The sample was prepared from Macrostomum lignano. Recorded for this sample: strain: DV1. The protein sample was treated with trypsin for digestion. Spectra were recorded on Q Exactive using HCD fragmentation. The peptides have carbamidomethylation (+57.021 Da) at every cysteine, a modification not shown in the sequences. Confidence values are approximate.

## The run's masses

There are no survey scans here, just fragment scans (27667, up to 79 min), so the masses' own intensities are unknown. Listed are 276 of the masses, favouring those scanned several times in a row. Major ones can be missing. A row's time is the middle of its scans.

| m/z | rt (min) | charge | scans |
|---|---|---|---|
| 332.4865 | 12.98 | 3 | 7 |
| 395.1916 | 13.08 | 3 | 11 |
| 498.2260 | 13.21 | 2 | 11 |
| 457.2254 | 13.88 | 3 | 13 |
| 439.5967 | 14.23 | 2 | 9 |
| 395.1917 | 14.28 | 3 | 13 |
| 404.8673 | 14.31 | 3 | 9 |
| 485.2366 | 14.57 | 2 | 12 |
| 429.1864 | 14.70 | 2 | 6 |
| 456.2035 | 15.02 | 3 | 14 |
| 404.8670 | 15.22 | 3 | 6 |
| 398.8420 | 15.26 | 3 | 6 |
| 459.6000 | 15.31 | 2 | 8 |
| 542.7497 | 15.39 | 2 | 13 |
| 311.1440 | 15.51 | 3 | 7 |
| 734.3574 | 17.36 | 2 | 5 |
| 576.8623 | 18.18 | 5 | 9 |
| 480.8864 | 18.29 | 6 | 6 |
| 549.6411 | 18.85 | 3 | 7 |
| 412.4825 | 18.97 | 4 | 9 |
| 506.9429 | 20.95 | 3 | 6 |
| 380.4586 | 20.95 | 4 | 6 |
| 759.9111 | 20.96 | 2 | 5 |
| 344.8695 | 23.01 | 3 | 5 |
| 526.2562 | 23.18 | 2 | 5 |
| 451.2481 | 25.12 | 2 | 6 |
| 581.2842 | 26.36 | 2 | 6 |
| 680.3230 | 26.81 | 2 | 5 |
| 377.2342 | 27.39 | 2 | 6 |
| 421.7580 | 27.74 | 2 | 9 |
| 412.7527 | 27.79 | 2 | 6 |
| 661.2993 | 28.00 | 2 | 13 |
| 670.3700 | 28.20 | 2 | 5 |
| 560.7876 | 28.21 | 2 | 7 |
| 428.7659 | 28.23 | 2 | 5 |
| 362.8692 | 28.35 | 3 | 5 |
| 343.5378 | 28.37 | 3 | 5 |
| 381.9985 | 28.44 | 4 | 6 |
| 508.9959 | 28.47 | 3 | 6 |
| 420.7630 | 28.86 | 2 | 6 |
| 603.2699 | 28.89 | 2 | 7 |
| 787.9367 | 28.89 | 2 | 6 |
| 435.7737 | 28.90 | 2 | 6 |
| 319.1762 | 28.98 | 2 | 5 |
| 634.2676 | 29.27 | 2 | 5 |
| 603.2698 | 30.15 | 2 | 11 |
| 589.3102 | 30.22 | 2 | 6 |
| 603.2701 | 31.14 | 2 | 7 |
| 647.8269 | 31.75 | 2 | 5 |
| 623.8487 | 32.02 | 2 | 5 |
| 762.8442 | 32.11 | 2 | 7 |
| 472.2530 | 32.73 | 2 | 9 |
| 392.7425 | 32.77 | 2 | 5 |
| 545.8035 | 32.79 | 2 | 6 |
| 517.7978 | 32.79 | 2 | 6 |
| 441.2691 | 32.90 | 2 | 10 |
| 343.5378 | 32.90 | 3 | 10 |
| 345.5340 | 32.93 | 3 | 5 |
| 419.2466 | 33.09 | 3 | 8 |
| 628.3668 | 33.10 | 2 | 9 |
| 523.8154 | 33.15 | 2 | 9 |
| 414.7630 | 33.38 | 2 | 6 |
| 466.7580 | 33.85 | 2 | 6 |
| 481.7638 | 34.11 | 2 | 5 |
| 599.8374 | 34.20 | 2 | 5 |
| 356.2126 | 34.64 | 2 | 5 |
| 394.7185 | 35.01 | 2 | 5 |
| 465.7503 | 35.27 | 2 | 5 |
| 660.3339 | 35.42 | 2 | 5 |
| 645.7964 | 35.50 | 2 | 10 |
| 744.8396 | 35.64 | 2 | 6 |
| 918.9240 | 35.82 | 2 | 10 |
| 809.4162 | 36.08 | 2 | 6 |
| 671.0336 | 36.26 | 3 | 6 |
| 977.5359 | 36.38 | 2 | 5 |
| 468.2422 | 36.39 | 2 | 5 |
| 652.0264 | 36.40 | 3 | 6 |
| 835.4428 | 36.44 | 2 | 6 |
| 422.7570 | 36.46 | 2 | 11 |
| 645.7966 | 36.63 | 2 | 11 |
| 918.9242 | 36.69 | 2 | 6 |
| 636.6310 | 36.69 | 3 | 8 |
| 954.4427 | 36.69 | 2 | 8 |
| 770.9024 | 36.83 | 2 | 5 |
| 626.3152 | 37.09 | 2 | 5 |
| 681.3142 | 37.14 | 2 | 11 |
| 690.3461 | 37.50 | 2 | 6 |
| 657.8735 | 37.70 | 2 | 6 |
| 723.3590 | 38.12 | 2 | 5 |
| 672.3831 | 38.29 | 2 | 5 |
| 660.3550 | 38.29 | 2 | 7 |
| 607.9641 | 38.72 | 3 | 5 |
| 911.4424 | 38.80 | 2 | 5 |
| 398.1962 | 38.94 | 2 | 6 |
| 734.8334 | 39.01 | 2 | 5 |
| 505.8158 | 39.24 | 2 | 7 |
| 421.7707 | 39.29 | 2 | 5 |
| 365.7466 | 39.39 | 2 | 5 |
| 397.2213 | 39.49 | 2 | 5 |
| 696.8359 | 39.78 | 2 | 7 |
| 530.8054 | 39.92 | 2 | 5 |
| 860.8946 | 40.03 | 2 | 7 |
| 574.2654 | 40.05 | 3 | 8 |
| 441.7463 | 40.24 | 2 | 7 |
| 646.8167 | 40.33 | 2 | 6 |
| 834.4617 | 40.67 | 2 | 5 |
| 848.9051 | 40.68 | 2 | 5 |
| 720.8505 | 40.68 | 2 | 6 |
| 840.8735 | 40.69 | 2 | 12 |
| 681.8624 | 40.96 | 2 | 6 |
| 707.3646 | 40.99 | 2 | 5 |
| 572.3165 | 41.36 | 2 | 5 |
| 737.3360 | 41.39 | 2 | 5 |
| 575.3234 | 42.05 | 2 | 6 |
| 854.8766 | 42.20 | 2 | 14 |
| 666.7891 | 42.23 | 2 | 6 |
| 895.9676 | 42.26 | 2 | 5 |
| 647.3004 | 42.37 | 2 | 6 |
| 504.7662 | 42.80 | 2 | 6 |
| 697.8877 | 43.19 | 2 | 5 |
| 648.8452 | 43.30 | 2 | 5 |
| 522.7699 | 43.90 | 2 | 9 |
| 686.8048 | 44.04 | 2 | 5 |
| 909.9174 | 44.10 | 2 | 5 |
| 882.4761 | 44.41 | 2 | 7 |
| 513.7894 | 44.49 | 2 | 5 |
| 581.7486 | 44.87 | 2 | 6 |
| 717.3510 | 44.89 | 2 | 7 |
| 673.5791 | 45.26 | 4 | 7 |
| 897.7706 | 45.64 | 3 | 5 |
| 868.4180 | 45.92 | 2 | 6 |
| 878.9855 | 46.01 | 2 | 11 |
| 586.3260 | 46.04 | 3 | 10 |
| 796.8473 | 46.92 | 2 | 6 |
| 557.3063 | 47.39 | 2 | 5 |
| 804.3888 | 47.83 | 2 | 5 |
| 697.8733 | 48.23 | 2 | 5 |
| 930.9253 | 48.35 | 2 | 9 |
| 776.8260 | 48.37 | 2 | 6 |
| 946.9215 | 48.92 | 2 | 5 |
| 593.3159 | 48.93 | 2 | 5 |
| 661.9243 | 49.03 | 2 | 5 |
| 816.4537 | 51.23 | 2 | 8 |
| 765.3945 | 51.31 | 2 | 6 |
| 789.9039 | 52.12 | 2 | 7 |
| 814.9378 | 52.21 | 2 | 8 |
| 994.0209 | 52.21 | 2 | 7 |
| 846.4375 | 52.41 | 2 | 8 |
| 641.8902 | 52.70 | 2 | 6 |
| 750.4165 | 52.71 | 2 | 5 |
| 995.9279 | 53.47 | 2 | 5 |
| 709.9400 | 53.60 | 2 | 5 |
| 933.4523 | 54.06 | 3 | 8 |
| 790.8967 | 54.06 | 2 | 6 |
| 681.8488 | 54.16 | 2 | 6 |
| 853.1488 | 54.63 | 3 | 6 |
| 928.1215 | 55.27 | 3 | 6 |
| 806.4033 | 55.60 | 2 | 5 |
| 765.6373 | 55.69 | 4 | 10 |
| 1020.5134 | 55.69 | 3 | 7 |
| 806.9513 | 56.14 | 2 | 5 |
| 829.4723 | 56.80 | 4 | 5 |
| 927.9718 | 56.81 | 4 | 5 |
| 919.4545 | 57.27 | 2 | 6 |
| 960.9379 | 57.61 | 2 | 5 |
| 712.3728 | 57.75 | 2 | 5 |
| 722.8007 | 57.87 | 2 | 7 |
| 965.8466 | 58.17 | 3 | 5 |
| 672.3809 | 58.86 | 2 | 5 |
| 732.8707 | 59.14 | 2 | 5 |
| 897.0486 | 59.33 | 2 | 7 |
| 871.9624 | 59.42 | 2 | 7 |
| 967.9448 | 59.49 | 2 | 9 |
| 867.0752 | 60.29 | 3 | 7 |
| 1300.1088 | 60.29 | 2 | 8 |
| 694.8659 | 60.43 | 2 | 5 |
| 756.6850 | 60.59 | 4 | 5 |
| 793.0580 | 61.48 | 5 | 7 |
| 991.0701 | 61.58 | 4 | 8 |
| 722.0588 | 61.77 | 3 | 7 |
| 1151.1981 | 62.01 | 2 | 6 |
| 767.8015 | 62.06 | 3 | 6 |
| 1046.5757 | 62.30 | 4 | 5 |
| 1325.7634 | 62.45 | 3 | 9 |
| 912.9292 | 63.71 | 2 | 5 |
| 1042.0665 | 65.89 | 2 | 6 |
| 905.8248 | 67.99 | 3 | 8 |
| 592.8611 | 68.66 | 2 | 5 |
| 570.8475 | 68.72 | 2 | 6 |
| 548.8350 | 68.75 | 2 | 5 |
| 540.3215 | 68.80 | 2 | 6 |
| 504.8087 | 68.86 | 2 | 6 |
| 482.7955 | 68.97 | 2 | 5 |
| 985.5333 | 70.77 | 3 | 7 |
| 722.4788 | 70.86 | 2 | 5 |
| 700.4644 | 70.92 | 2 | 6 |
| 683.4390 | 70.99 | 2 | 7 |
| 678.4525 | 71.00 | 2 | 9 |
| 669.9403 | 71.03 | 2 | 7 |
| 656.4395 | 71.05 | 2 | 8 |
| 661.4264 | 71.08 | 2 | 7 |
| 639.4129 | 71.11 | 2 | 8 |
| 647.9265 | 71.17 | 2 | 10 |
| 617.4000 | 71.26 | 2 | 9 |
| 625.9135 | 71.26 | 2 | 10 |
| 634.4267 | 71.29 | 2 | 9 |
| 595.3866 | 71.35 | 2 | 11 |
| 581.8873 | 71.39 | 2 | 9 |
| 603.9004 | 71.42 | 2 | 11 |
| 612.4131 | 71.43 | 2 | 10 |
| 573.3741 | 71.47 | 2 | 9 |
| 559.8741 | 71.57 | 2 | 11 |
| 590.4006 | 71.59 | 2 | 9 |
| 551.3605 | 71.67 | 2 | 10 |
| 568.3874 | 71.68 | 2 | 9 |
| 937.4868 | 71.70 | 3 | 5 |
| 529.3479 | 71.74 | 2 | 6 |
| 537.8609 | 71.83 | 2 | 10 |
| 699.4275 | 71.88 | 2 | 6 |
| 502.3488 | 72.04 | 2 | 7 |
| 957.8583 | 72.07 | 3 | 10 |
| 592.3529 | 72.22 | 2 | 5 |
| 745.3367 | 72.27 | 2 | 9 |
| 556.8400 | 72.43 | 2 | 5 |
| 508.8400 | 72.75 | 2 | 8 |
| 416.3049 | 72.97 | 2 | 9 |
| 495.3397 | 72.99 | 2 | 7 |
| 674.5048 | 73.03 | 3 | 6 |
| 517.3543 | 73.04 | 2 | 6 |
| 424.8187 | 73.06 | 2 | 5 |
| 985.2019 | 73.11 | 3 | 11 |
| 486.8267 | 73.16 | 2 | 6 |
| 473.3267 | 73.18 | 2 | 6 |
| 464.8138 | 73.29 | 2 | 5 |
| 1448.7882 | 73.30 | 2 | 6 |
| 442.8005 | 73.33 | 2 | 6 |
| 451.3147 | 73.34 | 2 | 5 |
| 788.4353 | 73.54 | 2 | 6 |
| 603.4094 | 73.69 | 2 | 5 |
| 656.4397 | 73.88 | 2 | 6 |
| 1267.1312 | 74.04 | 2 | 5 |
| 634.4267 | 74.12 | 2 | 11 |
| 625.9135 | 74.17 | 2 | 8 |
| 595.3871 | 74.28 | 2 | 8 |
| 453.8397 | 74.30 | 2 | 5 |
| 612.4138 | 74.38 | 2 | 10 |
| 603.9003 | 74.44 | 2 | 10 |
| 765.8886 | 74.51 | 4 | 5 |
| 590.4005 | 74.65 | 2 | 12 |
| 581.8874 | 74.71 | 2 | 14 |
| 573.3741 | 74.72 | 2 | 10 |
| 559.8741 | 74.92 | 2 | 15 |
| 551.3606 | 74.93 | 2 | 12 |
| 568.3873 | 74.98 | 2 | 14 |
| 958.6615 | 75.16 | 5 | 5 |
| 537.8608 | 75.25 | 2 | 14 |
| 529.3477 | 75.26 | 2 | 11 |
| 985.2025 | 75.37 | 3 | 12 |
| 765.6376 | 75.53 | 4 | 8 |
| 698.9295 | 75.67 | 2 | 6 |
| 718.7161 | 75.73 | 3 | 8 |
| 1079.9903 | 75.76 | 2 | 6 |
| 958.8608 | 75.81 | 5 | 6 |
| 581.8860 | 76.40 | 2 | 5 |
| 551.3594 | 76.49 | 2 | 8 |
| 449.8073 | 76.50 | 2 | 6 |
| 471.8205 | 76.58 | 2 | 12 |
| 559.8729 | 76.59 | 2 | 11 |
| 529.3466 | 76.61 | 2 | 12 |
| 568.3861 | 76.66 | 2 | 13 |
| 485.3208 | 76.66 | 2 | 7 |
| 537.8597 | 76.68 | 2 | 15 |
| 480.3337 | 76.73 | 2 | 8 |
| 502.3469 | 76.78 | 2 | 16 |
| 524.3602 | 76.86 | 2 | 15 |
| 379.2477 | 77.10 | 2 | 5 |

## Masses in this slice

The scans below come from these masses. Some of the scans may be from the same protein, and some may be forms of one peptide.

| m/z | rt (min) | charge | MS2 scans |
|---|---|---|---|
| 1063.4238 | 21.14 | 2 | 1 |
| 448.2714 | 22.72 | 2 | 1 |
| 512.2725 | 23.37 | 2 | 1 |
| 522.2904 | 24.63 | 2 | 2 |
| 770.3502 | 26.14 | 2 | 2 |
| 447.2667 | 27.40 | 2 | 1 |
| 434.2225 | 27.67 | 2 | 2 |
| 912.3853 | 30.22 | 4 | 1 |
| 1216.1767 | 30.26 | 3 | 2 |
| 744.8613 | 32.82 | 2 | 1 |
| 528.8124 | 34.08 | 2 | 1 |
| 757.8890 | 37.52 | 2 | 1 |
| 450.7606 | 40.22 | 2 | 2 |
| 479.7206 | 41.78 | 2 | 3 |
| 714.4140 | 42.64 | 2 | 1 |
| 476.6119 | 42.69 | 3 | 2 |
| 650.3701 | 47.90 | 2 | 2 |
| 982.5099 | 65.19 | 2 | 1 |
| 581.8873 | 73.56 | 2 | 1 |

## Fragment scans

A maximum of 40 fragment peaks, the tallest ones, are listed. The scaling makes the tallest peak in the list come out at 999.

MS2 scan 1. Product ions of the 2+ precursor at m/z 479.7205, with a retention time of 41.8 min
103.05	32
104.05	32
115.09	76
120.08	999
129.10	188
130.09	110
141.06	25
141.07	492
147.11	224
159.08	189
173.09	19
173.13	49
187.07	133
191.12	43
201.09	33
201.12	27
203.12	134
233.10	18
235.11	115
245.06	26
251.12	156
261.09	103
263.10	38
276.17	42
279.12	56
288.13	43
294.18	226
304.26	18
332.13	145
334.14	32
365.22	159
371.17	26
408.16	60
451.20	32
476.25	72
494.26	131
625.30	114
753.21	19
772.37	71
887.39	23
Top hit: unassigned

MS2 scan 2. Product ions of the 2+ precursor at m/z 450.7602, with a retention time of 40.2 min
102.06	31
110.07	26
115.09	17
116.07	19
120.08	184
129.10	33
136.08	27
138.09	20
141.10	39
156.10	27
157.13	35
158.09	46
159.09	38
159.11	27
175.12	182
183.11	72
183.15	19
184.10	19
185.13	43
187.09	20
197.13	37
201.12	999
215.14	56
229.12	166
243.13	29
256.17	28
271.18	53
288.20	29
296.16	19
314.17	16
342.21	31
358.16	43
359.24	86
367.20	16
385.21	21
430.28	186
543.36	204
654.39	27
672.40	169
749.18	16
Top hit: DLELAALR (0.95)
From: Large ribosomal subunit protein eL28 (BOX15_Mlig032696g1, A0A267DM88)
Interpreted peaks: 201.12 (a2), 543.36 (y5), 430.28 (y4), 175.12 (y1), 672.40 (y6), 229.12 (b2), 359.24 (y3), 215.14 (internal LE-CO), 271.18 (y2-NH3), 158.09 (y1-NH3), 185.13 (internal LA), 358.16 (b3), 157.13 (internal LA-CO), 342.21 (y3-NH3), 102.06 (immonium E), 288.20 (y2), 243.13 (internal LE), 256.17 (internal LAA), 654.39 (y6-H2O), 385.21 (internal ELAA), 296.16 (internal ELA-H2O), 314.17 (internal ELA)

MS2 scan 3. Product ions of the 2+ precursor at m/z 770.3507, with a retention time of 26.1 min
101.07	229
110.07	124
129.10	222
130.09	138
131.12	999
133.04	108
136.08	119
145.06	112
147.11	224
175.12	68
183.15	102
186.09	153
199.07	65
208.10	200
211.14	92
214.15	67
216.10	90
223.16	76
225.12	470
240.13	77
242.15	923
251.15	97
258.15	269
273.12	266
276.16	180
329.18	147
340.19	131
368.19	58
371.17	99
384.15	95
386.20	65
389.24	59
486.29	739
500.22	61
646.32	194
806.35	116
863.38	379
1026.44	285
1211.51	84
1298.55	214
Top hit: LQSGQYGCCPLEK (0.99)
From: Granulin b (A0A1I8JF82)
Interpreted peaks: 242.15 (b2), 486.29 (y4), 225.12 (b2-NH3), 863.38 (y7), 1026.44 (y8), 258.15 (y2-H2O), 273.12 (internal QSG), 101.07 (immonium Q), 147.11 (y1), 129.10 (y1-H2O), 1298.55 (y11), 646.32 (y5), 276.16 (y2), 186.09 (internal GQ), 329.18 (b3), 130.09 (y1-NH3), 340.19 (internal PLE), 136.08 (immonium Y), 806.35 (y6), 145.06 (internal SG), 133.04 (immonium C(cam)), 183.15 (internal PL-CO), 371.17 (internal CPL), 211.14 (internal PL), 216.10 (internal QS), 1211.51 (y10), 214.15 (a2), 386.20 (b4), 500.22 (internal CPLE), 389.24 (y3), 368.19 (b4-H2O)

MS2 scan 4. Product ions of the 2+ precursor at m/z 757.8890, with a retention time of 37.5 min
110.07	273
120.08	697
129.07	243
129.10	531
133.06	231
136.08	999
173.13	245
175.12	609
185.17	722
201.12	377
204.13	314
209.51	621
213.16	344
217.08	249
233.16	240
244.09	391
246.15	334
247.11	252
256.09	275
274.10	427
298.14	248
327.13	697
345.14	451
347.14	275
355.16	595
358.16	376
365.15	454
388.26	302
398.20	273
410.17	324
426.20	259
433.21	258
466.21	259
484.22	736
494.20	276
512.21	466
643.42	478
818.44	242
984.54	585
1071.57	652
Top hit: AGDTVSPEQLEALGK (0.99)
From: Uncharacterized protein (BOX15_Mlig011902g1, A0A267GWM3)
Interpreted peaks: 327.13 (b4-H2O), 1071.57 (y10), 355.16 (internal PEQ), 984.54 (y9), 129.10 (y1-H2O), 345.14 (b4), 274.10 (internal GDT), 244.09 (b3), 204.13 (y2), 388.26 (y4), 256.09 (internal GDT-H2O), 426.20 (b5-H2O), 129.07 (b2)

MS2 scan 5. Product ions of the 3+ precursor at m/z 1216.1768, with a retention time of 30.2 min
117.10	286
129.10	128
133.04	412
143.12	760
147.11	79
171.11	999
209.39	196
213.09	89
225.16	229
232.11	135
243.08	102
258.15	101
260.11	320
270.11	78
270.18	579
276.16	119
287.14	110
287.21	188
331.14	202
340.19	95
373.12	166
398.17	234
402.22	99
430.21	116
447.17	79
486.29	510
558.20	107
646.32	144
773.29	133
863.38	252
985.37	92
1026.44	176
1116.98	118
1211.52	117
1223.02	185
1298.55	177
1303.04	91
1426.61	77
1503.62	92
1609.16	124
Against scan 3, the neutral mass is about 2106.82 Da heavier. Recurring here: scan 3's y1, y2, y4, y5, y7, y8, y10 and y11.
Top hit: AVVCPDGQSQCPDGSTCCKLQSGQYGCCPLEK (0.90)
From: Granulin b (A0A1I8JF82)
Interpreted peaks: 171.11 (b2), 143.12 (a2), 270.18 (b3), 486.29 (y4), 133.04 (immonium C(cam)), 260.11 (internal VC), 863.38 (y7), 398.17 (internal PDGQ), 1223.02 (y21++), 1298.55 (y11), 1026.44 (y8), 373.12 (internal CPD), 646.32 (y5), 232.11 (internal VC-CO), 129.10 (y1-H2O), 1609.16 (y28++), 276.16 (y2), 1116.98 (y19++), 1211.52 (y10), 430.21 (b4), 258.15 (y2-H2O), 402.22 (a4), 340.19 (internal PLE), 1303.04 (y22++), 213.09 (internal PD), 147.11 (y1), 270.11 (internal PDG), 1426.61 (y12)

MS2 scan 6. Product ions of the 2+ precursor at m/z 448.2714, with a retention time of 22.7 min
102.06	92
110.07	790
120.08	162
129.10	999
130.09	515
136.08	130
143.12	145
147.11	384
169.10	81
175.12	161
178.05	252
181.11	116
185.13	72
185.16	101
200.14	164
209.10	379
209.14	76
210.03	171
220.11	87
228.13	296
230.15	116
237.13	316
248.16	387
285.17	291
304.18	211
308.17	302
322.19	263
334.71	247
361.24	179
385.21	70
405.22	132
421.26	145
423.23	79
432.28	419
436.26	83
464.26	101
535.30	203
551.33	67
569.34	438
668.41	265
Top hit: GGIVHALTK (0.99)
From: Granulin b (A0A1I8JF82)
Interpreted peaks: 129.10 (y1-H2O), 110.07 (immonium H), 130.09 (y1-NH3), 569.34 (y5), 432.28 (y4), 248.16 (y2), 147.11 (y1), 209.10 (internal HA), 237.13 (internal VH), 308.17 (internal VHA), 228.13 (b3), 285.17 (y5++), 668.41 (y6), 322.19 (internal HAL), 334.71 (y6++), 535.30 (b6), 361.24 (y3), 200.14 (a3), 421.26 (internal IVHA), 230.15 (y2-H2O), 181.11 (internal HA-CO), 464.26 (b5), 436.26 (a5), 423.23 (internal HALT), 209.14 (internal VH-CO), 185.13 (internal AL), 551.33 (y5-H2O)

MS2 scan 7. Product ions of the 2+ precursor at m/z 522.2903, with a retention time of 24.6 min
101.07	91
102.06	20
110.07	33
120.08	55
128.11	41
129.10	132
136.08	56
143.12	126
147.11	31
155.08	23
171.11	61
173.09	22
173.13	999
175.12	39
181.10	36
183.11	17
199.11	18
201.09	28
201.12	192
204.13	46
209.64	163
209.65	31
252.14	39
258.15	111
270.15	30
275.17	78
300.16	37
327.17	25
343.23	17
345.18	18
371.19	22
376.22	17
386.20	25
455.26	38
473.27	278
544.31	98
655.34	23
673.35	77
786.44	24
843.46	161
Top hit: TVGIEAPTAGK (0.99)
From: Large ribosomal subunit protein eL28 (BOX15_Mlig032696g1, A0A267DM88)
Interpreted peaks: 173.13 (a2), 473.27 (y5), 201.12 (b2), 843.46 (y9), 129.10 (y1-H2O), 143.12 (internal GI-CO), 258.15 (b3), 544.31 (y6), 275.17 (y3), 673.35 (y7), 171.11 (internal GI), 204.13 (y2), 252.14 (internal APT-H2O), 455.26 (y5-H2O), 300.16 (internal GIE), 181.10 (internal PT-H2O), 147.11 (y1), 270.15 (internal APT), 201.09 (internal EA), 327.17 (internal PTAG), 786.44 (y8), 155.08 (internal TA-H2O), 655.34 (y7-H2O), 173.09 (internal TA), 371.19 (internal GIEA), 102.06 (immonium E), 199.11 (internal PT), 376.22 (y4), 183.11 (b2-H2O)

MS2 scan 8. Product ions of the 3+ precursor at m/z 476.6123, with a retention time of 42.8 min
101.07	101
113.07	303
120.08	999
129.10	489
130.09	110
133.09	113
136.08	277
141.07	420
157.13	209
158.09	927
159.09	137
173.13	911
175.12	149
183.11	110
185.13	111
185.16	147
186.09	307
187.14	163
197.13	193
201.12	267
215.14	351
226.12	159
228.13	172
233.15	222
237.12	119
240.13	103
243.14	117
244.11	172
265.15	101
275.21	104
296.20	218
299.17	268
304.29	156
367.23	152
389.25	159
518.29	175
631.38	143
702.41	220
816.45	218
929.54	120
Top hit: NALTVLNALENKK (0.99)
From: Uncharacterized protein (BOX15_Mlig011902g1, A0A267GWM3)
Interpreted peaks: 158.09 (a2), 129.10 (y1-H2O), 186.09 (b2), 299.17 (b3), 702.41 (y6), 816.45 (y7), 518.29 (y4), 389.25 (y3), 631.38 (y5), 929.54 (y8), 130.09 (y1-NH3), 275.21 (y2)

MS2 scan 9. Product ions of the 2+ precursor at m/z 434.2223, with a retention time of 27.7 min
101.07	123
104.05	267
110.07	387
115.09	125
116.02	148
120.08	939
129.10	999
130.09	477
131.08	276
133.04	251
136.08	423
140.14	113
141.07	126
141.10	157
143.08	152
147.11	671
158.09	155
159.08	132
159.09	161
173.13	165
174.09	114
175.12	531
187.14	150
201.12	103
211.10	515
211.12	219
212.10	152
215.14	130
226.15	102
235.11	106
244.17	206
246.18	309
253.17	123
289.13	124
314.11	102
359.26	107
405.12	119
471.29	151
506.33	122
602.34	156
Top hit: NSCFLVK (0.98)
From: Large ribosomal subunit protein eL28 (BOX15_Mlig032696g1, A0A267DM88)
Interpreted peaks: 129.10 (y1-H2O), 120.08 (immonium F), 147.11 (y1), 130.09 (y1-NH3), 246.18 (y2), 133.04 (immonium C(cam)), 506.33 (y4), 174.09 (a2), 359.26 (y3)

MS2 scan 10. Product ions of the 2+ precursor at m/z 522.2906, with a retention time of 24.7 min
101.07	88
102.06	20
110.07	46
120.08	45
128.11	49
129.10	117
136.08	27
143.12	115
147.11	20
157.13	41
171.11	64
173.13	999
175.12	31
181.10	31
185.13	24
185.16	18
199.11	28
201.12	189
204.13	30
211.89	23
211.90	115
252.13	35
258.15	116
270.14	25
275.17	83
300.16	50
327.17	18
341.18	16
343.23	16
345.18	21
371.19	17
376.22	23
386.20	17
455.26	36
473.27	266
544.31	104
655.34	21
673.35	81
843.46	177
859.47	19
The same precursor as scan 7 and at about the same time. Shared peaks include that scan's y1, y2, y3, y4, y5, y6, y7 and y9.
Top hit: TVGIEAPTAGK (0.99)
From: Large ribosomal subunit protein eL28 (BOX15_Mlig032696g1, A0A267DM88)
Interpreted peaks: 173.13 (a2), 473.27 (y5), 201.12 (b2), 843.46 (y9), 129.10 (y1-H2O), 258.15 (b3), 143.12 (internal GI-CO), 544.31 (y6), 275.17 (y3), 673.35 (y7), 171.11 (internal GI), 300.16 (internal GIE), 455.26 (y5-H2O), 252.13 (internal APT-H2O), 181.10 (internal PT-H2O), 204.13 (y2), 199.11 (internal PT), 270.14 (internal APT), 376.22 (y4), 655.34 (y7-H2O), 147.11 (y1), 102.06 (immonium E), 327.17 (internal PTAG), 371.19 (internal GIEA), 341.18 (internal APTA)

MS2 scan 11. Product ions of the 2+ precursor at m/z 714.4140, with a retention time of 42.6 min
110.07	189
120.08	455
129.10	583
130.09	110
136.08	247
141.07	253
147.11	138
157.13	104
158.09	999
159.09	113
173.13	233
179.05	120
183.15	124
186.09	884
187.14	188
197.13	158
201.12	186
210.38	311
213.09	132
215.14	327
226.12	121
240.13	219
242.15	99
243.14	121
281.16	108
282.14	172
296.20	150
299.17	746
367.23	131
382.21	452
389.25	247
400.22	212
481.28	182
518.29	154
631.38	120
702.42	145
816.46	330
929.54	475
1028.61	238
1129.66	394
The same neutral mass as scan 8, in a different charge state and at about the same time. Recurring here: scan 8's b2, b3, y3, y4, y5, y6, y7 and y8.
Top hit: NALTVLNALENKK (0.99)
From: Uncharacterized protein (BOX15_Mlig011902g1, A0A267GWM3)
Interpreted peaks: 158.09 (a2), 186.09 (b2), 299.17 (b3), 129.10 (y1-H2O), 929.54 (y8), 382.21 (b4-H2O), 1129.66 (y10), 816.46 (y7), 215.14 (internal LT), 389.25 (y3), 1028.61 (y9), 173.13 (internal TV-CO), 400.22 (b4), 187.14 (internal LT-CO), 201.12 (internal TV), 481.28 (b5-H2O), 282.14 (b3-NH3), 197.13 (internal LT-H2O), 518.29 (y4), 702.42 (y6), 147.11 (y1), 243.14 (internal NK), 631.38 (y5), 130.09 (y1-NH3), 281.16 (b3-H2O)

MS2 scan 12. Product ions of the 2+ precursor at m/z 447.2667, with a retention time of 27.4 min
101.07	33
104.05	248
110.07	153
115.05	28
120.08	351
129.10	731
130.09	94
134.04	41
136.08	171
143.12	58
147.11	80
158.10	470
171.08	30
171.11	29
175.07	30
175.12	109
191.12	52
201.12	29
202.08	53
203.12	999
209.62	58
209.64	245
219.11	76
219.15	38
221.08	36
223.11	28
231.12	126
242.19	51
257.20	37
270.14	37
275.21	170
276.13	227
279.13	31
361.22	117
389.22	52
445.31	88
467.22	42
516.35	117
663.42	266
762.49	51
Top hit: MVFAGLKK (0.99)
From: Cytochrome c domain-containing protein (BOX15_Mlig033436g1, A0A267GGN7)
Interpreted peaks: 203.12 (a2), 129.10 (y1-H2O), 120.08 (immonium F), 663.42 (y6), 104.05 (immonium M), 276.13 (internal FAG), 275.21 (y2), 231.12 (b2), 516.35 (y5), 130.09 (y1-NH3), 445.31 (y4), 147.11 (y1), 219.11 (internal FA), 143.12 (internal GL-CO), 389.22 (internal FAGL), 191.12 (internal FA-CO), 762.49 (y7), 242.19 (internal LK), 257.20 (y2-H2O), 171.11 (internal GL)

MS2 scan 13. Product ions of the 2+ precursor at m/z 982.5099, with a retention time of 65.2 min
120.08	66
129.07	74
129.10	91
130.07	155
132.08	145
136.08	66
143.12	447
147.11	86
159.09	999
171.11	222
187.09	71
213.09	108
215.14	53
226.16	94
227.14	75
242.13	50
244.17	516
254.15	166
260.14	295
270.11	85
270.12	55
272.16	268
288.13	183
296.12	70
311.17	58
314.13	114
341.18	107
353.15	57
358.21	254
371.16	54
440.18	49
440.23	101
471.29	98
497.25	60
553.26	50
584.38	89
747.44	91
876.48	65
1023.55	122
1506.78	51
Top hit: GITWGPDTLFEYLLNPK (0.99)
From: Cytochrome c domain-containing protein (BOX15_Mlig033436g1, A0A267GGN7)
Interpreted peaks: 159.09 (immonium W), 244.17 (y2), 143.12 (a2), 260.14 (internal TW-CO), 272.16 (b3), 358.21 (y3), 171.11 (b2), 288.13 (internal TW), 254.15 (b3-H2O), 1023.55 (y8), 314.13 (internal PDT), 213.09 (internal PD), 341.18 (y3-NH3), 440.23 (b4-H2O), 471.29 (y4), 226.16 (y2-H2O), 129.10 (y1-H2O), 747.44 (y6), 584.38 (y5), 147.11 (y1), 270.11 (internal GPD), 227.14 (y2-NH3), 296.12 (internal PDT-H2O), 120.08 (immonium F), 136.08 (immonium Y), 876.48 (y7), 497.25 (b5-H2O), 270.12 (internal TW-H2O), 371.16 (internal GPDT), 215.14 (internal IT), 1506.78 (y13), 553.26 (internal LFEY), 440.18 (internal FEY)

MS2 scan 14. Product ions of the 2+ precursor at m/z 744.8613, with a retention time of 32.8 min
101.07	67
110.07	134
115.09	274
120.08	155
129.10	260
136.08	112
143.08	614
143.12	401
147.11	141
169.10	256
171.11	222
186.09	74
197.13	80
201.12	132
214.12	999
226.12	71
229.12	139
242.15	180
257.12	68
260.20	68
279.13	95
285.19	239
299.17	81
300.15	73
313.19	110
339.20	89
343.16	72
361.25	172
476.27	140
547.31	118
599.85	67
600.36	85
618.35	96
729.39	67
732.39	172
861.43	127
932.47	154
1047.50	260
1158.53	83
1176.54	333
Top hit: AAAVEDAENAADTLK (0.99)
From: Uncharacterized protein (BOX15_Mlig011902g1, A0A267GWM3)
Interpreted peaks: 214.12 (b3), 143.08 (b2), 143.12 (internal AV-CO), 1176.54 (y11), 115.09 (a2), 129.10 (y1-H2O), 1047.50 (y10), 285.19 (a4), 171.11 (internal AV), 242.15 (internal AAV), 361.25 (y3), 732.39 (y7), 932.47 (y9), 147.11 (y1), 476.27 (y4), 229.12 (internal VE), 201.12 (internal VE-CO), 861.43 (y8), 547.31 (y5), 313.19 (b4), 618.35 (y6), 1158.53 (y11-H2O), 186.09 (internal NA), 300.15 (internal AVE), 260.20 (y2), 257.12 (internal NAA)

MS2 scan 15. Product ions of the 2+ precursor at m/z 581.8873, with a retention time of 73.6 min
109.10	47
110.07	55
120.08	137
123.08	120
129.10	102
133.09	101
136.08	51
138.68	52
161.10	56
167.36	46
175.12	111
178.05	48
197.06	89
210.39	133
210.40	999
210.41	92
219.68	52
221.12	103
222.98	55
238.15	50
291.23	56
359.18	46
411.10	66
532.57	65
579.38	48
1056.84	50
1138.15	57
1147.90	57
Top hit: none found

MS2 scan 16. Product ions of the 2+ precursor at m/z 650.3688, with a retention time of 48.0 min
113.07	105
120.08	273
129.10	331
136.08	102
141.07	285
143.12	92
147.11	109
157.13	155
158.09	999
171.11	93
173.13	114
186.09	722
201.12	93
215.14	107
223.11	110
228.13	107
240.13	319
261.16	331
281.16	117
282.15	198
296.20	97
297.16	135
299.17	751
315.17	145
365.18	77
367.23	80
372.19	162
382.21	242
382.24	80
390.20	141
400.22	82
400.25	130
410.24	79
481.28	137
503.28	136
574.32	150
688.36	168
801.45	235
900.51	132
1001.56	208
Compared with scan 11, this peptide measures about 128.09 Da lighter. The peaks in common include scan 11's b2, b3, b4 and y1. Moved by the same mass: scan 11's y3 to 261.16 (y2 here), y4 to 390.20 (y3 here), y5 to 503.28 (y4 here), y6 to 574.32 (y5 here), y7 to 688.36 (y6 here).
Top hit: NALTVLNALENK (0.99)
From: Uncharacterized protein (BOX15_Mlig011902g1, A0A267GWM3)
Interpreted peaks: 158.09 (a2), 299.17 (b3), 186.09 (b2), 129.10 (y1-H2O), 261.16 (y2), 382.21 (b4-H2O), 801.45 (y7), 1001.56 (y9), 282.15 (b3-NH3), 688.36 (y6), 372.19 (y3-H2O), 574.32 (y5), 390.20 (y3), 481.28 (b5-H2O), 503.28 (y4), 900.51 (y8), 281.16 (b3-H2O), 173.13 (internal TV-CO), 147.11 (y1), 228.13 (internal LN), 215.14 (internal LT), 201.12 (internal TV), 400.22 (b4)

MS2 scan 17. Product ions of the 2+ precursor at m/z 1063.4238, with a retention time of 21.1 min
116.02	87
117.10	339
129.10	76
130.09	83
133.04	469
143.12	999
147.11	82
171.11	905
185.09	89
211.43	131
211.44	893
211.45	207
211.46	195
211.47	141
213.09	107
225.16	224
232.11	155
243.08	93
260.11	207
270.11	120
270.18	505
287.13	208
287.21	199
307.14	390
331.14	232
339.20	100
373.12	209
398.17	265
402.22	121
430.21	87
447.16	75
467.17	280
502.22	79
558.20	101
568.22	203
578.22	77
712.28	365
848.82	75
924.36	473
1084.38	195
Compared with scan 5, the neutral mass is about 1520.68 Da lighter. Shared peaks include scan 5's b2, b3, b4 and y1. Moved by the same mass, divided by the ion's charge: that scan's y28++ to 848.82 (y15++ here).
Top hit: AVVCPDGQSQCPDGSTCCK (0.99)
From: Granulin b (A0A1I8JF82)
Interpreted peaks: 143.12 (a2), 171.11 (b2), 270.18 (b3), 924.36 (y8), 133.04 (immonium C(cam)), 307.14 (y2), 712.28 (y6), 467.17 (y3), 398.17 (internal PDGQ), 373.12 (internal CPD), 260.11 (internal VC), 568.22 (y4), 1084.38 (y9), 232.11 (internal VC-CO), 402.22 (a4), 270.11 (internal PDG), 213.09 (internal PD), 185.09 (internal PD-CO), 430.21 (b4), 130.09 (y1-NH3), 147.11 (y1), 129.10 (y1-H2O), 848.82 (y15++)

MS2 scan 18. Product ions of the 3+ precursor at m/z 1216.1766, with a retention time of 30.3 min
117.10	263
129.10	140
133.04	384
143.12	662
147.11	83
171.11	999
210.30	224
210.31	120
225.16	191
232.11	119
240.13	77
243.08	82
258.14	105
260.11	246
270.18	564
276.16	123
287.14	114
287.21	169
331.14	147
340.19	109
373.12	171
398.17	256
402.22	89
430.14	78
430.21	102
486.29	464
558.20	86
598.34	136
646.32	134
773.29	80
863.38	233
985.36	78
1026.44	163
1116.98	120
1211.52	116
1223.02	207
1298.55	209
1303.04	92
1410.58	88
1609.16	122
The same precursor as scan 5 and at about the same time. The peaks in common include that scan's y7, y8, y10, y11, y19++, y21++, y22++ and y28++.
Top hit: AVVCPDGQSQCPDGSTCCKLQSGQYGCCPLEK (0.90)
From: Granulin b (A0A1I8JF82)
Interpreted peaks: 171.11 (b2), 143.12 (a2), 270.18 (b3), 486.29 (y4), 133.04 (immonium C(cam)), 398.17 (internal PDGQ), 260.11 (internal VC), 863.38 (y7), 1298.55 (y11), 1223.02 (y21++), 373.12 (internal CPD), 1026.44 (y8), 129.10 (y1-H2O), 646.32 (y5), 276.16 (y2), 1609.16 (y28++), 1116.98 (y19++), 232.11 (internal VC-CO), 1211.52 (y10), 340.19 (internal PLE), 258.14 (y2-H2O), 430.21 (b4), 1303.04 (y22++), 402.22 (a4), 1410.58 (y24++), 147.11 (y1), 430.14 (internal CPDG)

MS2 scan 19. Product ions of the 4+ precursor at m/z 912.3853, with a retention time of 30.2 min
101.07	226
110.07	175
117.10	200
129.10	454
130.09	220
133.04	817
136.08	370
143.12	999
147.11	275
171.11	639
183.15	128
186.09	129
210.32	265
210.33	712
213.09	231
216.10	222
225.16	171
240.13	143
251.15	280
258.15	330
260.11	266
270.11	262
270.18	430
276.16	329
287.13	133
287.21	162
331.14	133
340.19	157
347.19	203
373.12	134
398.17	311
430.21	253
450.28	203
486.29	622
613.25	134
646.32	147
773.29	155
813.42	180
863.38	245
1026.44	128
The same neutral mass as scan 5, at another charge and at about the same time. The peaks in common include scan 5's b3, b4, y1, y2, y4, y5, y7 and y8.
Top hit: AVVCPDGQSQCPDGSTCCKLQSGQYGCCPLEK (0.90)
From: Granulin b (A0A1I8JF82)
Interpreted peaks: 143.12 (a2), 133.04 (immonium C(cam)), 171.11 (b2), 486.29 (y4), 129.10 (y1-H2O), 270.18 (b3), 136.08 (immonium Y), 258.15 (y2-H2O), 276.16 (y2), 398.17 (internal PDGQ), 147.11 (y1), 260.11 (internal VC), 270.11 (internal PDG), 430.21 (b4), 863.38 (y7), 213.09 (internal PD), 101.07 (immonium Q), 216.10 (internal QS), 130.09 (y1-NH3), 340.19 (internal PLE), 646.32 (y5), 373.12 (internal CPD), 613.25 (internal PDGQSQ), 186.09 (internal GQ), 1026.44 (y8)

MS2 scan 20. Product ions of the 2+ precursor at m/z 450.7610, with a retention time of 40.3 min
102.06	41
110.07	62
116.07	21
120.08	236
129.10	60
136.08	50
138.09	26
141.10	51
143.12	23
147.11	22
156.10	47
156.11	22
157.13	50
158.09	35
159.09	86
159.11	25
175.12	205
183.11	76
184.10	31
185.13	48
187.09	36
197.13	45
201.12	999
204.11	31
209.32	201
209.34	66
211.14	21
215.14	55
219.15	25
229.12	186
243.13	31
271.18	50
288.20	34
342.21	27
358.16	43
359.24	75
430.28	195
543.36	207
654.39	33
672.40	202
Same precursor as scan 2 and at about the same time. The peaks in common include scan 2's b2, b3, y1, y2, y3, y4, y5 and y6.
Top hit: DLELAALR (0.95)
From: Large ribosomal subunit protein eL28 (BOX15_Mlig032696g1, A0A267DM88)
Interpreted peaks: 201.12 (a2), 543.36 (y5), 175.12 (y1), 672.40 (y6), 430.28 (y4), 229.12 (b2), 359.24 (y3), 215.14 (internal LE-CO), 271.18 (y2-NH3), 157.13 (internal LA-CO), 185.13 (internal LA), 358.16 (b3), 102.06 (immonium E), 158.09 (y1-NH3), 288.20 (y2), 654.39 (y6-H2O), 243.13 (internal LE), 342.21 (y3-NH3)

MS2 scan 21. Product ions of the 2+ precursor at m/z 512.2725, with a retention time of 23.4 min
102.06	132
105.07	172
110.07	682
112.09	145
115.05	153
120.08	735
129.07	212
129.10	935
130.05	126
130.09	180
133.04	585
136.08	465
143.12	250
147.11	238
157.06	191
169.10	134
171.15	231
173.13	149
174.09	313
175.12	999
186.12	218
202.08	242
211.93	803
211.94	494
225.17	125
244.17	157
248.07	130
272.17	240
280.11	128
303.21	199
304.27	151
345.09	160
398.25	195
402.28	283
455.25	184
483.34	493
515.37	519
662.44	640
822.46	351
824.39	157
Relative to scan 9, this peptide measures about 156.10 Da heavier. Moved by the same mass: that scan's y1 to 303.21 (y2 here), y2 to 402.28 (y3 here), y3 to 515.37 (y4 here), y4 to 662.44 (y5 here).
Top hit: NSCFLVKR (0.99)
From: Large ribosomal subunit protein eL28 (BOX15_Mlig032696g1, A0A267DM88)
Interpreted peaks: 175.12 (y1), 120.08 (immonium F), 662.44 (y5), 133.04 (immonium C(cam)), 515.37 (y4), 822.46 (y6), 174.09 (a2), 402.28 (y3), 202.08 (b2), 303.21 (y2), 455.25 (y7++), 345.09 (b3-NH3), 112.09 (immonium R-NH3)

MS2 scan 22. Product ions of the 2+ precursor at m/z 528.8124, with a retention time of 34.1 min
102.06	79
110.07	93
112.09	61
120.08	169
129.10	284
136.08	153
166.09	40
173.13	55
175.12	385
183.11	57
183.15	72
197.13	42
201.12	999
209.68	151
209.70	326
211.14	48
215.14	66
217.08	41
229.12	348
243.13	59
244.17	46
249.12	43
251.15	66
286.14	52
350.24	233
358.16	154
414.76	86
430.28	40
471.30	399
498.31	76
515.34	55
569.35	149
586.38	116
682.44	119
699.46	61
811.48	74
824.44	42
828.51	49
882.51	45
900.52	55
Against scan 20, the neutral mass is about 156.10 Da heavier. Recurring here: scan 20's b2, b3 and y1. Shifted by that mass: scan 20's y3 to 515.34 (y4 here), y4 to 586.38 (y5 here), y5 to 699.46 (y6 here), y6 to 828.51 (y7 here).
Top hit: DLELAALRR (0.99)
From: Large ribosomal subunit protein eL28 (BOX15_Mlig032696g1, A0A267DM88)
Interpreted peaks: 201.12 (a2), 471.30 (y8++), 175.12 (y1), 229.12 (b2), 350.24 (y6++), 358.16 (b3), 569.35 (y5-NH3), 682.44 (y6-NH3), 586.38 (y5), 414.76 (y7++), 102.06 (immonium E), 498.31 (y4-NH3), 811.48 (y7-NH3), 215.14 (internal LE-CO), 112.09 (immonium R-NH3), 699.46 (y6), 243.13 (internal LE), 515.34 (y4), 828.51 (y7), 882.51 (b8)

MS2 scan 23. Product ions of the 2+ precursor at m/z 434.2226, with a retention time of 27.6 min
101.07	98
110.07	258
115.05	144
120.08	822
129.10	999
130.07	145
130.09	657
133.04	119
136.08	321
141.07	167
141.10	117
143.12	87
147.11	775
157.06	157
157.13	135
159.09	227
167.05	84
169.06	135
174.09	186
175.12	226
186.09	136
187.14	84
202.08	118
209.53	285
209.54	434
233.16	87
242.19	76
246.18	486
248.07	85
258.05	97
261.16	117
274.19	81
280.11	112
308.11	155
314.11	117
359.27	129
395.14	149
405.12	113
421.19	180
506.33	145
The same precursor as scan 9 and at about the same time. Shared peaks include scan 9's y1, y2, y3 and y4.
Top hit: NSCFLVK (0.99)
From: Large ribosomal subunit protein eL28 (BOX15_Mlig032696g1, A0A267DM88)
Interpreted peaks: 129.10 (y1-H2O), 120.08 (immonium F), 147.11 (y1), 130.09 (y1-NH3), 246.18 (y2), 174.09 (a2), 421.19 (internal CFL), 395.14 (internal SCF), 506.33 (y4), 359.27 (y3), 133.04 (immonium C(cam)), 202.08 (b2)

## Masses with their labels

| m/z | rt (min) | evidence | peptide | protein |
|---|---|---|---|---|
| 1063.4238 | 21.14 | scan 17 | AVVCPDGQSQCPDGSTCCK | Granulin b (A0A1I8JF82) |
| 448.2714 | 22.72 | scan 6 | GGIVHALTK | Granulin b (A0A1I8JF82) |
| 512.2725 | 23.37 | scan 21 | NSCFLVKR | Large ribosomal subunit protein eL28 (A0A267DM88) |
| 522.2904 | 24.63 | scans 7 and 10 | TVGIEAPTAGK | Large ribosomal subunit protein eL28 (A0A267DM88) |
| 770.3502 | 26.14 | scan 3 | LQSGQYGCCPLEK | Granulin b (A0A1I8JF82) |
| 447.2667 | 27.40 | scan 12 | MVFAGLKK | Cytochrome c domain-containing protein (A0A267GGN7) |
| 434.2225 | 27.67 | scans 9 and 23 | NSCFLVK | Large ribosomal subunit protein eL28 (A0A267DM88) |
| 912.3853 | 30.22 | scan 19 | AVVCPDGQSQCPDGSTCCKLQSGQYGCCPLEK | Granulin b (A0A1I8JF82) |
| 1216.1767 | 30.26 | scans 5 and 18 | AVVCPDGQSQCPDGSTCCKLQSGQYGCCPLEK | Granulin b (A0A1I8JF82) |
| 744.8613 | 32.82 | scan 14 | AAAVEDAENAADTLK | Uncharacterized protein (A0A267GWM3) |
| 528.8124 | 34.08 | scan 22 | DLELAALRR | Large ribosomal subunit protein eL28 (A0A267DM88) |
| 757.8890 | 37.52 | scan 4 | AGDTVSPEQLEALGK | Uncharacterized protein (A0A267GWM3) |
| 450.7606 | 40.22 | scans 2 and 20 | DLELAALR | Large ribosomal subunit protein eL28 (A0A267DM88) |
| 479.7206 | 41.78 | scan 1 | unknown | - |
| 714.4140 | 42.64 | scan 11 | NALTVLNALENKK | Uncharacterized protein (A0A267GWM3) |
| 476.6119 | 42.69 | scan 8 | NALTVLNALENKK | Uncharacterized protein (A0A267GWM3) |
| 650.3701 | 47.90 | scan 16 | NALTVLNALENK | Uncharacterized protein (A0A267GWM3) |
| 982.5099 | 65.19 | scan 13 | GITWGPDTLFEYLLNPK | Cytochrome c domain-containing protein (A0A267GGN7) |
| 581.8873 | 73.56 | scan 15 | unknown | - |

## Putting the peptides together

- Scans 2, 7, 9, 10, 20, 21, 22 and 23: 5 peptides of Large ribosomal subunit protein eL28 (BOX15_Mlig032696g1, A0A267DM88). These scans cover residues 35-42, 70-80 and 129-137 of its 151 residues.
- Scans 3, 5, 6, 17, 18 and 19: 4 peptides of Granulin b (A0A1I8JF82). These scans cover residues 32-44, 71-79 and 86-117 of its 574 residues.
- Scans 4, 8, 11, 14 and 16: 4 peptides of Uncharacterized protein (BOX15_Mlig011902g1, A0A267GWM3). These scans cover residues 189-203 and 252-279 of its 7337 residues.
- Scans 12 and 13: 2 peptides of Cytochrome c domain-containing protein (BOX15_Mlig033436g1, A0A267GGN7). These scans cover residues 66-82 and 90-97 of its 113 residues.